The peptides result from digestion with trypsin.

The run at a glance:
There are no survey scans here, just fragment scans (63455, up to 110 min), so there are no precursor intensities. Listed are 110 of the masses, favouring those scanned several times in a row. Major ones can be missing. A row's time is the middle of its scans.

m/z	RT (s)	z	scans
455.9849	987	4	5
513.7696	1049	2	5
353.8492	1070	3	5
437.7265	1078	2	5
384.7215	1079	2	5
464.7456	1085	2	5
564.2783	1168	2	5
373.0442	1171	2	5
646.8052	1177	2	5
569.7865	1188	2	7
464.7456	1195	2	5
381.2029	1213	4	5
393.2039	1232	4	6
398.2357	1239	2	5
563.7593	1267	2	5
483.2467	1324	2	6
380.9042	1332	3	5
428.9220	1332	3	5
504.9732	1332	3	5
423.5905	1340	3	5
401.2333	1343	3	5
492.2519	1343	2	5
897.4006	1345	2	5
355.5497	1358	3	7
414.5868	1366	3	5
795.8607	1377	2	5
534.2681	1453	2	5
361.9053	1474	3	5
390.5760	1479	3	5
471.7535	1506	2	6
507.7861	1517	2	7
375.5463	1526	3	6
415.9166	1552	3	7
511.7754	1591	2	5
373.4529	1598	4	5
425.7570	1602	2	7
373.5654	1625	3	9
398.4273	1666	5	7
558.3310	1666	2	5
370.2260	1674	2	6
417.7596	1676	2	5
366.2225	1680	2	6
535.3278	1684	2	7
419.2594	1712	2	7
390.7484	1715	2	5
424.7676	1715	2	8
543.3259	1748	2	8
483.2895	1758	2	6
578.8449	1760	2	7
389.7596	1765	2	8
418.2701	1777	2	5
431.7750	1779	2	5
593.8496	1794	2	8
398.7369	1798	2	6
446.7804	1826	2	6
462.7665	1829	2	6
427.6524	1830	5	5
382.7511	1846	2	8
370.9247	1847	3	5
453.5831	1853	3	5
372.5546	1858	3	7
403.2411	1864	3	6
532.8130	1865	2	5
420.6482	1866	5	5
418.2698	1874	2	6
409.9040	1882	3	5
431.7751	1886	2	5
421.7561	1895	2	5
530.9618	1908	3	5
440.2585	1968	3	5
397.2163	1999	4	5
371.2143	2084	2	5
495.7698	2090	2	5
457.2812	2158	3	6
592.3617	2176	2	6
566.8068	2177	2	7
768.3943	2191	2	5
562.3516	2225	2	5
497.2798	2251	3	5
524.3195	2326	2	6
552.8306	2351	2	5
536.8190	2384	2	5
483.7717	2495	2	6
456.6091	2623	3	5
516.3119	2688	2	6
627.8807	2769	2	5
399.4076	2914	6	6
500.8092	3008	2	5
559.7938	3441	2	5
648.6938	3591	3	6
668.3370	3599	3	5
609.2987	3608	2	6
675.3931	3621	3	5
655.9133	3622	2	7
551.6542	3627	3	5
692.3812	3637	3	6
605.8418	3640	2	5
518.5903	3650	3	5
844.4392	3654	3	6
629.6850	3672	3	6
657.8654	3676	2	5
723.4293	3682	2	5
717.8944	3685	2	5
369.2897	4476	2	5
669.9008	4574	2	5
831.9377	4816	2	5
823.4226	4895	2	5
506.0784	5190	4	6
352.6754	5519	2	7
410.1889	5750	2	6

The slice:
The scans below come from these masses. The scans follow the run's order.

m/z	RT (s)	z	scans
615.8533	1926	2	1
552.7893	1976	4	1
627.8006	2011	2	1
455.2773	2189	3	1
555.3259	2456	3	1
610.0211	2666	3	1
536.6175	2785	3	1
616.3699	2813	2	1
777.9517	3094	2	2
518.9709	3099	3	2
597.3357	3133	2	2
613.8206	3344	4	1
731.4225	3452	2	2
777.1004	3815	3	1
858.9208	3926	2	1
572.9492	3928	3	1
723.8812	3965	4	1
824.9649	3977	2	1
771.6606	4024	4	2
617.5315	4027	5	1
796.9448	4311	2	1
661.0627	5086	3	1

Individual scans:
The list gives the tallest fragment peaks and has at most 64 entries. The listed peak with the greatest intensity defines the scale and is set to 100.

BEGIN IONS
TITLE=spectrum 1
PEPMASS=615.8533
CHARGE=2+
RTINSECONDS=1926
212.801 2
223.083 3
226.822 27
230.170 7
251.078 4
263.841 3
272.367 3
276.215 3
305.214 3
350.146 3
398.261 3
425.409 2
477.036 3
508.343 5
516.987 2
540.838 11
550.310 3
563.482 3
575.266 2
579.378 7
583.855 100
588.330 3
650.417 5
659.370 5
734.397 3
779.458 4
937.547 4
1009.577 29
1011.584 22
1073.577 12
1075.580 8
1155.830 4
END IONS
Assigned peaks: no ion series assigned
What it could be: unassigned

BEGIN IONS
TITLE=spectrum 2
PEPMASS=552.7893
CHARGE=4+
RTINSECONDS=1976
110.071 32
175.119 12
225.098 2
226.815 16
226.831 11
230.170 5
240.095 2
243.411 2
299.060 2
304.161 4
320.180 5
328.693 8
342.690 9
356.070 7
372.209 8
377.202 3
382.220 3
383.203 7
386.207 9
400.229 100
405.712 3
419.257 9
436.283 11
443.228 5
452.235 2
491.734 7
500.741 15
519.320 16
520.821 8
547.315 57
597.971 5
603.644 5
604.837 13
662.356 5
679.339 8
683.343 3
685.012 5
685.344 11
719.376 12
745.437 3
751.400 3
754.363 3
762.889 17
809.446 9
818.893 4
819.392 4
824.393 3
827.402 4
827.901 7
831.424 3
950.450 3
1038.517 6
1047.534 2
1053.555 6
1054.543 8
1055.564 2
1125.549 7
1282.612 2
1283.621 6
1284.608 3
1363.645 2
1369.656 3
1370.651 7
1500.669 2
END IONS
Assigned peaks: y1 (175.119), y3 (400.229), y7^2 (604.837), y8^2 (662.356), y10^2 (719.376), y11^2 (762.889), y12^2 (831.424), b2 (419.257), b3 (547.315), b4^2 (342.690), b5^2 (386.207), b7^2 (443.228), b8^2 (500.741), b12^3 (603.644), y3-H2O (382.220), y3-NH3 (383.203), b5-H2O^2 (377.202), b6-H2O^2 (405.712), b8-H2O^2 (491.734), a3 (519.320), internal HS (225.098), internal N(deam)FK(tmtpro)N (809.446), imm. H (110.071)
What it could be: {"(tmtpro)-GGQHSGGN(deam)FK(tmtpro)NDPQR": 0.99}

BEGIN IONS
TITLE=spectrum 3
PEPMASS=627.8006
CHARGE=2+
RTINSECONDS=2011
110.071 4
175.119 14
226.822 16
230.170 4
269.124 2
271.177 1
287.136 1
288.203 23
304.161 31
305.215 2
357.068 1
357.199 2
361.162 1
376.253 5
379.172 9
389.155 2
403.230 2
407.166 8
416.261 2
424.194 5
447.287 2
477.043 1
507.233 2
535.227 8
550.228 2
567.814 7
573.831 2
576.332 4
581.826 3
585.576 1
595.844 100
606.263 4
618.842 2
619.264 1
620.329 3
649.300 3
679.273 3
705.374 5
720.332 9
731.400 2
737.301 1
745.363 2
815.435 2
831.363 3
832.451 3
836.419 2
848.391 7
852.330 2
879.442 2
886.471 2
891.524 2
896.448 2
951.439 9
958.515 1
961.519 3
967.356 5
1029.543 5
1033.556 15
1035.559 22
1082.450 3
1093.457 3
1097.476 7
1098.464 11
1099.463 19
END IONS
Assigned peaks: y1 (175.119), y2 (304.161), y4 (550.228), y5 (679.273), b1 (376.253), b2 (447.287), b3 (576.332), b4 (705.374), b5 (836.419), b6 (951.439), y2-NH3 (287.136), intact tag (305.215)
What it could be: {"(tmtpro)-AAEEMDER": 0.99}

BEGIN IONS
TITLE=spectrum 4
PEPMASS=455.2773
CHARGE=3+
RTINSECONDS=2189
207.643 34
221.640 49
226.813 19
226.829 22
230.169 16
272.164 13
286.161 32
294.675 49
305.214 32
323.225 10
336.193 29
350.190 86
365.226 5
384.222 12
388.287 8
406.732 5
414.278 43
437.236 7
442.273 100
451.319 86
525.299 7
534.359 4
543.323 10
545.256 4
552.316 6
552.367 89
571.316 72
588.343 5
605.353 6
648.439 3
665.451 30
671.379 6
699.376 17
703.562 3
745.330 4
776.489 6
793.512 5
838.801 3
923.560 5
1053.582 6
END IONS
Assigned peaks: y1 (451.319), y2 (552.367), y3 (665.451), y5 (793.512), b2 (571.316), b2^2 (286.161), b4 (699.376), b4^2 (350.190), b5^2 (406.732), y2-H2O (534.359), y5-NH3 (776.489), a2 (543.323), a4 (671.379), intact tag (305.214)
What it could be: {"(tmtpro)-Q(deam)HAGLTK(tmtpro)": 0.65, "(tmtpro)-HQ(deam)AGLTK(tmtpro)": 0.25}

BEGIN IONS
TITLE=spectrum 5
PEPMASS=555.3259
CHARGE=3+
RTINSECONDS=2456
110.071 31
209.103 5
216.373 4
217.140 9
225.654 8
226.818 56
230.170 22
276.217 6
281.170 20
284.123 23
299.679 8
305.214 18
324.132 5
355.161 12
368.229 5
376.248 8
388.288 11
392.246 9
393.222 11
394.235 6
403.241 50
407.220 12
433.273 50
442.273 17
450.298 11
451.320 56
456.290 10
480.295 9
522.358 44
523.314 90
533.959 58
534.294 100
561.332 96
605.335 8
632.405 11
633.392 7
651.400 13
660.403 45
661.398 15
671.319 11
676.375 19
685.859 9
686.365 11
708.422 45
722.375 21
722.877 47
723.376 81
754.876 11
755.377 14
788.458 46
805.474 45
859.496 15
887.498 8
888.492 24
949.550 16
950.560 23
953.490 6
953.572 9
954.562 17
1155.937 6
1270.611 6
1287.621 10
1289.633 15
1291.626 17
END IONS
Assigned peaks: y1 (451.320), y2 (522.358), y3 (651.400), y4 (708.422), y5 (805.474), y5^2 (403.241), b1 (433.273), b2 (561.332), b3 (660.403), b4 (788.458), b5 (859.496), y3-H2O (633.392), y5-H2O^2 (394.235), a3 (632.405), internal PGE (284.123), internal APGE (355.161), intact tag (305.214)
What it could be: {"(tmtpro)-QQVQAPGEAK(tmtpro)": 0.99}

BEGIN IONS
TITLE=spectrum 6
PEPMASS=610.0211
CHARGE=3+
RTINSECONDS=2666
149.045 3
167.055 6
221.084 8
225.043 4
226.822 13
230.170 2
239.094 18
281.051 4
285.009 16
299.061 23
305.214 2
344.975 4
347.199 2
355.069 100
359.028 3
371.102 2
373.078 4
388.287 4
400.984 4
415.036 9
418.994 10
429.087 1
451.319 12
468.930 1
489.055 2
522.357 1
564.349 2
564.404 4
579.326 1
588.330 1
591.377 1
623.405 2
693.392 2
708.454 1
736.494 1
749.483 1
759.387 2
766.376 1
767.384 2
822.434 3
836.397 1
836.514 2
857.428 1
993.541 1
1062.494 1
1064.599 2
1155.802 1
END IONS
Assigned peaks: y1 (451.319), y2 (564.404), y4 (749.483), y5 (836.514), b2 (564.349), b3 (693.392), b3^2 (347.199), b4 (822.434), intact tag (305.214)
What it could be: {"MK(tmtpro)EEVASGQIK(tmtpro)": 0.90}

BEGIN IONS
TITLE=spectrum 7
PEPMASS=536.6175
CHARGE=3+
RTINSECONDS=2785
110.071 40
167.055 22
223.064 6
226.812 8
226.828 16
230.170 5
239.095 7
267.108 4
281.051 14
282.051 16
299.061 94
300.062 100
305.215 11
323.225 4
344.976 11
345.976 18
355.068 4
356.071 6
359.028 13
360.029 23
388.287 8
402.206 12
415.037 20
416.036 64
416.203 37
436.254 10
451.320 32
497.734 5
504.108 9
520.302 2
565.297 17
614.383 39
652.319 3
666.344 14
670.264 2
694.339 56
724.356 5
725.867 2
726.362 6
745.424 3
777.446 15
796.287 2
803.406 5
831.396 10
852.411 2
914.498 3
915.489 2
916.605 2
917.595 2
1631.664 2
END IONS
Assigned peaks: y1 (451.320), y2 (614.383), y3 (777.446), y4 (914.498), b1 (436.254), b2 (565.297), b3 (694.339), b4 (831.396), b4^2 (416.203), b5^2 (497.734), a3 (666.344), a4 (803.406), imm. H (110.071), intact tag (305.215)
What it could be: {"(tmtpro)-MQ(deam)EHYYK(tmtpro)": 0.99}

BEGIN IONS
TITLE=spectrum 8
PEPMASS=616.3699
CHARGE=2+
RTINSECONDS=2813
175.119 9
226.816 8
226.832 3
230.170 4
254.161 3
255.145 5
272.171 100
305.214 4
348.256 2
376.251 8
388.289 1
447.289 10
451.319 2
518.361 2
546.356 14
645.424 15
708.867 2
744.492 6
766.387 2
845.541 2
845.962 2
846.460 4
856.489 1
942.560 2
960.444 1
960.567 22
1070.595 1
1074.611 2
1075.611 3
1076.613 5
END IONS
Assigned peaks: y1 (175.119), y2 (272.171), y8 (856.489), b1 (376.251), b2 (447.289), b3 (546.356), b4 (645.424), b5 (744.492), b6 (845.541), b7 (960.567), y2-H2O (254.161), y2-NH3 (255.145), b7-H2O (942.560), a1 (348.256), a3 (518.361), intact tag (305.214)
What it could be: {"(tmtpro)-AAVVVTDPR": 0.99}

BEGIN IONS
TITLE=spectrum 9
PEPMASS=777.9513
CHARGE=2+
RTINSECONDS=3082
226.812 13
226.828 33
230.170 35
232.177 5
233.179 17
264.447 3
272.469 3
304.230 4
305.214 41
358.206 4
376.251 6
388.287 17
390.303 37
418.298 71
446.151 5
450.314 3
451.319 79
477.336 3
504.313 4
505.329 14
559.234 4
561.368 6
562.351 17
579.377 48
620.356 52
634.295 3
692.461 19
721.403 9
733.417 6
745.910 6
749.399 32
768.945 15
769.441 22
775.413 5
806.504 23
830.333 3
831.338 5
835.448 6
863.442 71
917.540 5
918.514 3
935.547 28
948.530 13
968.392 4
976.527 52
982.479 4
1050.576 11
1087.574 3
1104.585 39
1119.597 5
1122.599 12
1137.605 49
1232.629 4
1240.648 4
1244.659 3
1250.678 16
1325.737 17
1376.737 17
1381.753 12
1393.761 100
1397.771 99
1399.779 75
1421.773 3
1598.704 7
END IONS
Assigned peaks: y1 (451.319), y2 (579.377), y3 (692.461), y4 (806.504), y5 (935.547), y6 (1050.576), y7 (1137.605), b1 (418.298), b2 (505.329), b3 (620.356), b4 (749.399), b5 (863.442), b6 (976.527), b7 (1104.585), y2-H2O (561.368), y2-NH3 (562.351), y5-H2O (917.540), y5-NH3 (918.514), y7-H2O (1119.597), a1 (390.303), a2 (477.336), a4 (721.403), a5 (835.448), a6 (948.530), precursor-H2O^2 (768.945), precursor-NH3^2 (769.441), internal SDEN (446.151), intact tag (305.214)
What it could be: {"(tmtpro)-ISDENIQK(tmtpro)": 0.99}

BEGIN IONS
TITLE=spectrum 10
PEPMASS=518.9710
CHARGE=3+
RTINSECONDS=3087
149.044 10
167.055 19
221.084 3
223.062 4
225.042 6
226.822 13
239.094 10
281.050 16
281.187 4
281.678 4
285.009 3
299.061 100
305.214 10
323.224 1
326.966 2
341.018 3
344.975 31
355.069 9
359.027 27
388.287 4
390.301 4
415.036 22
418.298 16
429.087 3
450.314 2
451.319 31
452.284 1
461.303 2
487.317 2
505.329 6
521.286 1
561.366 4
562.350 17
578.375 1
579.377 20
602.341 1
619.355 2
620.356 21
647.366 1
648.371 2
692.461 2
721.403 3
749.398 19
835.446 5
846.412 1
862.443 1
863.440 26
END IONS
The same neutral mass as scan 9, at another charge and at about the same time. The peaks in common include that scan's b1, b2, b3, b4, b5, y1, y2 and y3.
Assigned peaks: y1 (451.319), y2 (579.377), y3 (692.461), b1 (418.298), b2 (505.329), b3 (620.356), b4 (749.398), b5 (863.440), y2-H2O (561.366), y2-NH3 (562.350), y2-NH3^2 (281.678), b2-H2O (487.317), b3-H2O (602.341), b5-NH3 (846.412), a1 (390.301), a4 (721.403), a5 (835.446), intact tag (305.214)
What it could be: {"(tmtpro)-ISDENIQK(tmtpro)": 0.99}

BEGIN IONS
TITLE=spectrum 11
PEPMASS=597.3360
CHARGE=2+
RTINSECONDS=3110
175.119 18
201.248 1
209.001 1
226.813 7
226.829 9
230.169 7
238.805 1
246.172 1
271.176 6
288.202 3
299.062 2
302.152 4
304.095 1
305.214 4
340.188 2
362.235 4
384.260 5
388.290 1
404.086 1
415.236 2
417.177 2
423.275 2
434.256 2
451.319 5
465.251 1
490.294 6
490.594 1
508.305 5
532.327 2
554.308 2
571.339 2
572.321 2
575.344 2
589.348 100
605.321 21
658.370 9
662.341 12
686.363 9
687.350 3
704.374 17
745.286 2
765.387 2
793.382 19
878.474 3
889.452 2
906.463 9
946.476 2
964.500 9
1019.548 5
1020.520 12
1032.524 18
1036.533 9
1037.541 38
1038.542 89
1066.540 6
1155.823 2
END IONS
Assigned peaks: y1 (175.119), y2 (288.202), y4 (532.327), y5 (589.348), y6 (704.374), b1 (362.235), b2 (490.294), b3 (605.321), b4 (662.341), b5 (793.382), b6 (906.463), b7 (1019.548), y2-NH3 (271.176), y3-NH3 (384.260), y5-NH3 (572.321), y6-NH3 (687.350), a5 (765.387), a6 (878.474), internal GML (302.152), internal N(deam)GM (304.095), internal GMLL (415.236), internal N(deam)GML (417.177), intact tag (305.214)
What it could be: {"(tmtpro)-GQN(deam)GMLLR": 0.99}

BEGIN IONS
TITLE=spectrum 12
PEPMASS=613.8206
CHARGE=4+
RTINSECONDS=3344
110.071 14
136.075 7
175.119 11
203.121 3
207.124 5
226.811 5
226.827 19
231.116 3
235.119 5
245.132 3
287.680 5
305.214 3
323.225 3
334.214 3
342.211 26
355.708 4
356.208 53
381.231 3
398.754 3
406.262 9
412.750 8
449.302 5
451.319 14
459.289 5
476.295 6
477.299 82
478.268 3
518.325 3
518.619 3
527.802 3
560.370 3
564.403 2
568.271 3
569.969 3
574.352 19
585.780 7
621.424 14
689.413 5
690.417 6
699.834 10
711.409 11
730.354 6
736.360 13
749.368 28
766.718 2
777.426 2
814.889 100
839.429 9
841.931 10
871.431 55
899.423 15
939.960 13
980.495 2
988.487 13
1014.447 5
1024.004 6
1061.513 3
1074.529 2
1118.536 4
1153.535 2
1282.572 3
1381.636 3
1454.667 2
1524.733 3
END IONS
Assigned peaks: y1 (175.119), y4 (568.271), y6 (736.360), y7 (899.423), y8 (1014.447), y9^2 (585.780), y11^2 (699.834), y12^2 (749.368), y13^2 (814.889), y14^2 (871.431), y15^2 (939.960), y16^2 (988.487), y17^2 (1024.004), b1 (406.262), b2 (477.299), b3 (574.352), b4 (711.409), b4^2 (356.208), b5^2 (412.750), b6^2 (478.268), b7^2 (527.802), b11^2 (777.426), b11^3 (518.619), y9-NH3 (1153.535), y10-NH3 (1282.572), y11-NH3 (1381.636), b2-H2O (459.289), a2 (449.302), internal MV-CO (203.121), internal PH-CO (207.124), internal MV (231.116), internal PH (235.119), internal IM (245.132), imm. H (110.071), imm. Y (136.075), intact tag (305.214)
What it could be: {"(tmtpro)-TAPHIMVVERDYPATYER": 0.99}

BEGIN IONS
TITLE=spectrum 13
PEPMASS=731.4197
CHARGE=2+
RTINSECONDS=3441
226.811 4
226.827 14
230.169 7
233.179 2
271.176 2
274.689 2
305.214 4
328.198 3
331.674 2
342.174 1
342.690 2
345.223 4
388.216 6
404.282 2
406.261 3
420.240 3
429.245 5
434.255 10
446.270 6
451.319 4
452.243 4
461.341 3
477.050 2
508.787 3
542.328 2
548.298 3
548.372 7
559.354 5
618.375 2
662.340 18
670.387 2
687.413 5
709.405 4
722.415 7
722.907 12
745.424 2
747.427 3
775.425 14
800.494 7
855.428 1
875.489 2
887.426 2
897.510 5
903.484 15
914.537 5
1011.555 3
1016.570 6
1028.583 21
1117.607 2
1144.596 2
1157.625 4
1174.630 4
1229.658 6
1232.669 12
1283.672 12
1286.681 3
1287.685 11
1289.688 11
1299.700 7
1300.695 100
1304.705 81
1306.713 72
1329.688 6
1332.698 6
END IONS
Assigned peaks: y3 (345.223), y4 (446.270), y5 (559.354), y6 (687.413), y7 (800.494), y8 (914.537), y9 (1028.583), b1 (434.255), b2 (548.298), b3 (662.340), b4 (775.425), b5 (903.484), b6 (1016.570), b7 (1117.607), b8 (1174.630), y2-NH3 (271.176), y3-NH3 (328.198), y4-NH3 (429.245), y5-NH3 (542.328), y6-NH3 (670.387), y8-NH3 (897.510), y9-NH3 (1011.555), a1 (406.261), a4 (747.427), a5 (875.489), precursor-H2O^2 (722.415), precursor-NH3^2 (722.907), internal NNI (342.174), intact tag (305.214)
What it could be: {"(tmtpro)-ENNIQLTGLR": 0.99}

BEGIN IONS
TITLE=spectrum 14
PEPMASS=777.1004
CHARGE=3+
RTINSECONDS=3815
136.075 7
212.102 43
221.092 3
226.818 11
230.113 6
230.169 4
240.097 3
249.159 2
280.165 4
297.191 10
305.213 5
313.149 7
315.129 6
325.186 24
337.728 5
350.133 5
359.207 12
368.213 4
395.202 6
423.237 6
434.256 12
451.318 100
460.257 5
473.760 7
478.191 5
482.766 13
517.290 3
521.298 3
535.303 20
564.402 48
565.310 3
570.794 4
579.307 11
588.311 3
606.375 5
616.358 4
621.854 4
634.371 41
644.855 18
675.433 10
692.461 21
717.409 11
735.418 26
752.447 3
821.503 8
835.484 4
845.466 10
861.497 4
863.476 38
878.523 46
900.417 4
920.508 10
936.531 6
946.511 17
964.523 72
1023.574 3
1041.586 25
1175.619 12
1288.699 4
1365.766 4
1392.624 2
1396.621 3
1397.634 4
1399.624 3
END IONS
Assigned peaks: y1 (451.318), y2 (564.402), y3 (692.461), y4 (821.503), y5 (878.523), y6 (1041.586), y6^2 (521.298), y9 (1365.766), b1 (434.256), b2 (535.303), b3 (634.371), b4 (735.418), b5 (863.476), b6 (964.523), b8 (1175.619), b9 (1288.699), y3-NH3 (675.433), y5-NH3 (861.497), y6-H2O (1023.574), b2-H2O (517.290), b3-H2O (616.358), b4-H2O (717.409), b5-H2O (845.466), b6-H2O (946.511), a3 (606.375), a5 (835.484), a6 (936.531), internal PN (212.102), internal YG (221.092), internal TQ (230.113), internal TPN (313.149), internal GEQ (315.129), internal PNI (325.186), internal YGE (350.133), internal YGEQ (478.191), imm. Y (136.075), intact tag (305.213)
What it could be: {"(tmtpro)-ETVTQTPNIYGEQIK(tmtpro)": 0.99}

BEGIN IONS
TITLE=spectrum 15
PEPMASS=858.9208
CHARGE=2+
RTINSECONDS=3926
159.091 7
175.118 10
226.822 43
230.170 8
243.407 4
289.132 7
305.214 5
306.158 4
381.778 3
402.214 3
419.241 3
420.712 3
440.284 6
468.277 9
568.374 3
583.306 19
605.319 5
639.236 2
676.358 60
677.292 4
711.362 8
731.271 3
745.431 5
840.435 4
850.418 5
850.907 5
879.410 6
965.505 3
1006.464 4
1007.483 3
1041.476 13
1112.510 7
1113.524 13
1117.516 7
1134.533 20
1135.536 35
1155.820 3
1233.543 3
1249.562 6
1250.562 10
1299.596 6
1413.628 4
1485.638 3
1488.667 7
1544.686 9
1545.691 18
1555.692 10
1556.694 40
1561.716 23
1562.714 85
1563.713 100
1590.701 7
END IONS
Assigned peaks: y1 (175.118), y2 (306.158), y3 (419.241), y4 (605.319), y5 (676.358), y8 (1006.464), y9 (1134.533), y10 (1249.562), b1 (468.277), b2 (583.306), b3 (711.362), b6 (1041.476), b7 (1112.510), y2-NH3 (289.132), y3-NH3 (402.214), y9-NH3 (1117.516), a1 (440.284), imm. W (159.091), intact tag (305.214)
What it could be: {"(tmtpro)-YDQQSDAWIMR": 0.99}

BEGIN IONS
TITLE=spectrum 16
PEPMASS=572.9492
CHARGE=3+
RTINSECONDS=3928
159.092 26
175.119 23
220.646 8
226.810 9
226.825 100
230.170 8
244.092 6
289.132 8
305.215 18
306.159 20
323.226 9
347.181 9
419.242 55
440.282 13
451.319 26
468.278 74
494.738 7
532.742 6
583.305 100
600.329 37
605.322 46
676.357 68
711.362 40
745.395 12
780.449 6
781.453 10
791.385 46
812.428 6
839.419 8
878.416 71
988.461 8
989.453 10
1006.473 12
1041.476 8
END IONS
The same neutral mass as scan 15, at another charge and at about the same time. The peaks in common include that scan's b3, b6, y1, y2, y3, y4, y5 and y8.
Assigned peaks: y1 (175.119), y2 (306.159), y3 (419.242), y4 (605.322), y5 (676.357), y6 (791.385), y7 (878.416), y8 (1006.473), b1 (468.278), b2 (583.305), b3 (711.362), b4 (839.419), b6 (1041.476), y2-NH3 (289.132), y8-H2O (988.461), y8-NH3 (989.453), y8-H2O^2 (494.738), a1 (440.282), internal DQ (244.092), imm. W (159.092), intact tag (305.215)
What it could be: {"(tmtpro)-YDQQSDAWIMR": 0.99}

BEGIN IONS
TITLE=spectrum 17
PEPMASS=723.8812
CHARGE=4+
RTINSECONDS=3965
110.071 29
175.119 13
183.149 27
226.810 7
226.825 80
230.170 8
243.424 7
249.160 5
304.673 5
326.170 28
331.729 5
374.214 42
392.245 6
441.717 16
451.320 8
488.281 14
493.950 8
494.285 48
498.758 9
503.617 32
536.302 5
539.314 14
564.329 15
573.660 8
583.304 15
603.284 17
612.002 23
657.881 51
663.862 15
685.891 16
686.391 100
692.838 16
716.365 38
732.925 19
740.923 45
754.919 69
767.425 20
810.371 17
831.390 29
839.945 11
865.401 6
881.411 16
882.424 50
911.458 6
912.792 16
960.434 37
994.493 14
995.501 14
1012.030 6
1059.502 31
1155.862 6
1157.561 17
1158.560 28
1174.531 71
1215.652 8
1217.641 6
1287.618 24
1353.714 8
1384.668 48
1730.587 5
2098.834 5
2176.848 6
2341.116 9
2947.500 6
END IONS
Assigned peaks: y1 (175.119), y3 (374.214), y5 (603.284), y6 (716.365), y7 (831.390), y8 (960.434), y9 (1059.502), y10 (1174.531), y11 (1287.618), y12 (1384.668), y12^2 (692.838), b1 (392.245), b2 (539.314), b4 (767.425), b6^2 (657.881), b7^2 (686.391), b8^2 (754.919), b8^3 (503.617), b10^3 (573.660), b11^3 (612.002), internal PID (326.170), imm. H (110.071)
What it could be: {"(tmtpro)-SFLDK(tmtpro)DGHPIDVEDINDQAR": 0.99}

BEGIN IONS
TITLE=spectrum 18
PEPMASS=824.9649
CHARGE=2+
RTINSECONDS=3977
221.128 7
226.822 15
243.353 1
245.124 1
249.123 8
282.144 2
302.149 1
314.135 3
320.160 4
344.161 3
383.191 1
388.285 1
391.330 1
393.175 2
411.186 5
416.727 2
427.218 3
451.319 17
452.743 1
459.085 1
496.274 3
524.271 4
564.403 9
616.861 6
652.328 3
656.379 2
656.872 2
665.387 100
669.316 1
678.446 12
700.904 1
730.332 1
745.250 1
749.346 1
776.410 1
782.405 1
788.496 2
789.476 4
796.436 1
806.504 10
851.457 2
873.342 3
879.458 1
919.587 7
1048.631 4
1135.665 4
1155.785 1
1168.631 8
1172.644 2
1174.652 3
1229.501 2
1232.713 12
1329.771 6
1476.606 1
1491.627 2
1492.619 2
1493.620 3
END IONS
Assigned peaks: y1 (451.319), y2 (564.403), y3 (678.446), y4 (806.504), y5 (919.587), y6 (1048.631), y7 (1135.665), y8 (1232.713), y8^2 (616.861), y9 (1329.771), y9^2 (665.387), y10^2 (700.904), b2 (249.123), b3 (320.160), b7 (730.332), y4-H2O (788.496), y4-NH3 (789.476), y9-H2O^2 (656.379), y9-NH3^2 (656.872), b3-H2O (302.149), a2 (221.128), internal PPS (282.144), internal PSE (314.135), internal PPSE (411.186), internal PSEI (427.218), internal PPSEI (524.271), internal PPSEIQ (652.328), internal PSEIQN (669.316)
What it could be: {"TFAPPSEIQNLK(tmtpro)": 0.99}

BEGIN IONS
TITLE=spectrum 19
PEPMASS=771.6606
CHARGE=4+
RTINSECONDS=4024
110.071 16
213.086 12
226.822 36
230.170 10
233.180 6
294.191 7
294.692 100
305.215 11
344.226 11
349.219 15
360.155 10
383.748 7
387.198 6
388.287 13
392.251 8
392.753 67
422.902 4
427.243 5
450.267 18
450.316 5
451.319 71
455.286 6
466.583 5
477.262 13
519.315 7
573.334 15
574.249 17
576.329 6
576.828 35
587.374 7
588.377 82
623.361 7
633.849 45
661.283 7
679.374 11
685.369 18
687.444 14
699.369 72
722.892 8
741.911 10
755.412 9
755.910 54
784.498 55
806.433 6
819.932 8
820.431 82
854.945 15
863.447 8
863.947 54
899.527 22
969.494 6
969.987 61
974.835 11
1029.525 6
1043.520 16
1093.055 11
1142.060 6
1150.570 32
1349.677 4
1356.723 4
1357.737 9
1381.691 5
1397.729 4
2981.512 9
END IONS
Assigned peaks: y1 (451.319), y2 (588.377), y2^2 (294.692), y3 (687.444), y3^2 (344.226), y4 (784.498), y4^2 (392.753), y5 (899.527), y5^2 (450.267), y7^2 (573.334), y9 (1357.737), y9^2 (679.374), y10^2 (722.892), b2 (477.262), b3^2 (455.286), b4^2 (519.315), b5^2 (576.828), b6^2 (633.849), b7 (1397.729), b7^2 (699.369), b8^2 (755.910), b9^2 (820.431), b10^2 (863.947), b12^2 (969.987), b13^2 (1043.520), b14^2 (1093.055), b15^2 (1150.570), b10-H2O^2 (854.945), b15-NH3^2 (1142.060), internal PD (213.086), internal PDF (360.155), internal PDFVD (574.249), imm. H (110.071), intact tag (305.215)
What it could be: {"(tmtpro)-GDK(tmtpro)QDNMIESPDFVDPVHK(tmtpro)": 0.99}

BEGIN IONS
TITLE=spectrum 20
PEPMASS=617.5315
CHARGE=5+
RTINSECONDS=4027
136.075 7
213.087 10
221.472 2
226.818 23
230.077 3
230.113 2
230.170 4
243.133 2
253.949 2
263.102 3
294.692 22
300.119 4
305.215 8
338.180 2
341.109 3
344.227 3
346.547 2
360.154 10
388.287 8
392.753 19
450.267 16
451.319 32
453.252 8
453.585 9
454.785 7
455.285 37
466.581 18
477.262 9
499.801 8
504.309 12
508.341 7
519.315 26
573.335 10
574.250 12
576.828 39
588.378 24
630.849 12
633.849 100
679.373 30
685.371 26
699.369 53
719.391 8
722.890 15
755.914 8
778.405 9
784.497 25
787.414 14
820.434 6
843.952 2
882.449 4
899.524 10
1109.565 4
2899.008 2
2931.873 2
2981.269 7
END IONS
The same neutral mass as scan 19, in a different charge state and at about the same time. The peaks in common include scan 19's y3^2, y4, y4^2, y5, y5^2, y7^2, y9^2 and y10^2.
Assigned peaks: y1 (451.319), y2 (588.378), y2^2 (294.692), y3^2 (344.227), y4 (784.497), y4^2 (392.753), y5 (899.524), y5^2 (450.267), y6^2 (499.801), y7^2 (573.335), y8^2 (630.849), y9^2 (679.373), y9^3 (453.252), y10^2 (722.890), y11^2 (787.414), y12^2 (843.952), b2 (477.262), b3^2 (455.285), b4^2 (519.315), b5^2 (576.828), b6^2 (633.849), b7^2 (699.369), b8^2 (755.914), b9^2 (820.434), y11-H2O^2 (778.405), internal PD (213.087), internal DN (230.077), internal IE (243.133), internal DF (263.102), internal SPD (300.119), internal PDF (360.154), internal PDFVD (574.250), intact tag (305.215), y9^3 iso1 (453.585)
What it could be: {"(tmtpro)-GDK(tmtpro)QDNMIESPDFVDPVHK(tmtpro)": 0.99}

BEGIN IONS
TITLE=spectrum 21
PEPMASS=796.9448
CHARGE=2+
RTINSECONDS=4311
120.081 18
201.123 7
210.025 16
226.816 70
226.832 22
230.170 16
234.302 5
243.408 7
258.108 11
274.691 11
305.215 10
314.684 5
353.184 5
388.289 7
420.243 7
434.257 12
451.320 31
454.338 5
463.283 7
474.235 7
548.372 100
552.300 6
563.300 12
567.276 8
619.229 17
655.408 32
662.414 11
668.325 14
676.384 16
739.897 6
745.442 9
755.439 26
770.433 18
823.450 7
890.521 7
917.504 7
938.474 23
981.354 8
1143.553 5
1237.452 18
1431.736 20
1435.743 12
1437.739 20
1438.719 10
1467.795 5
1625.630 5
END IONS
Assigned peaks: y1 (451.320), y3 (655.408), y4 (770.433), y5 (917.504), b1 (434.257), b2 (563.300), b3 (676.384), b4 (823.450), b5 (938.474), imm. F (120.081), intact tag (305.215)
What it could be: {"(tmtpro)-EEIFN(deam)GFK(tmtpro)": 0.99}

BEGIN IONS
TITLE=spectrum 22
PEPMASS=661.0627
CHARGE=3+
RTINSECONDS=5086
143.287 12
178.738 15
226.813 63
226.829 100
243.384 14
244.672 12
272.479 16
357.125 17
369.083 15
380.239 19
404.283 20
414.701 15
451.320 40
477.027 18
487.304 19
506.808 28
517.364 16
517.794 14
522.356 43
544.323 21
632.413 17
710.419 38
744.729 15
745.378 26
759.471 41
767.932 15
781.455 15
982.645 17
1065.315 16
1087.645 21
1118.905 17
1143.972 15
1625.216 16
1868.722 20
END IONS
Assigned peaks: y1 (451.320), y2 (522.356), y4 (710.419), y5 (781.455), b1 (404.283), b2 (517.364), b4 (759.471), b8 (1087.645)
What it could be: {"(tmtpro)-VINQLTGGLAGMAK(tmtpro)": 0.99}

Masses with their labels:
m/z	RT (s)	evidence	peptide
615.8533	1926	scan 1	unlabelled
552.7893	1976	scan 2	(tmtpro)-GGQHSGGN(deam)FK(tmtpro)NDPQR
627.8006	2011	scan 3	(tmtpro)-AAEEMDER
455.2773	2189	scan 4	(tmtpro)-Q(deam)HAGLTK(tmtpro) (uncertain)
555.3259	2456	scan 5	(tmtpro)-QQVQAPGEAK(tmtpro)
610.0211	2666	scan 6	MK(tmtpro)EEVASGQIK(tmtpro)
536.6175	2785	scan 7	(tmtpro)-MQ(deam)EHYYK(tmtpro)
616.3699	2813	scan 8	(tmtpro)-AAVVVTDPR
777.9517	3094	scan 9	(tmtpro)-ISDENIQK(tmtpro)
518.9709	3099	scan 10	(tmtpro)-ISDENIQK(tmtpro)
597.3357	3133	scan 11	(tmtpro)-GQN(deam)GMLLR
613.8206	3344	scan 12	(tmtpro)-TAPHIMVVERDYPATYER
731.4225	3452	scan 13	(tmtpro)-ENNIQLTGLR
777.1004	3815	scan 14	(tmtpro)-ETVTQTPNIYGEQIK(tmtpro)
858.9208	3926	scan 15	(tmtpro)-YDQQSDAWIMR
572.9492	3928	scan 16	(tmtpro)-YDQQSDAWIMR
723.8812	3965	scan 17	(tmtpro)-SFLDK(tmtpro)DGHPIDVEDINDQAR
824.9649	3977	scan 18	TFAPPSEIQNLK(tmtpro)
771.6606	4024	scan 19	(tmtpro)-GDK(tmtpro)QDNMIESPDFVDPVHK(tmtpro)
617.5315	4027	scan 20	(tmtpro)-GDK(tmtpro)QDNMIESPDFVDPVHK(tmtpro)
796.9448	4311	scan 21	(tmtpro)-EEIFN(deam)GFK(tmtpro)
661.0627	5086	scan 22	(tmtpro)-VINQLTGGLAGMAK(tmtpro)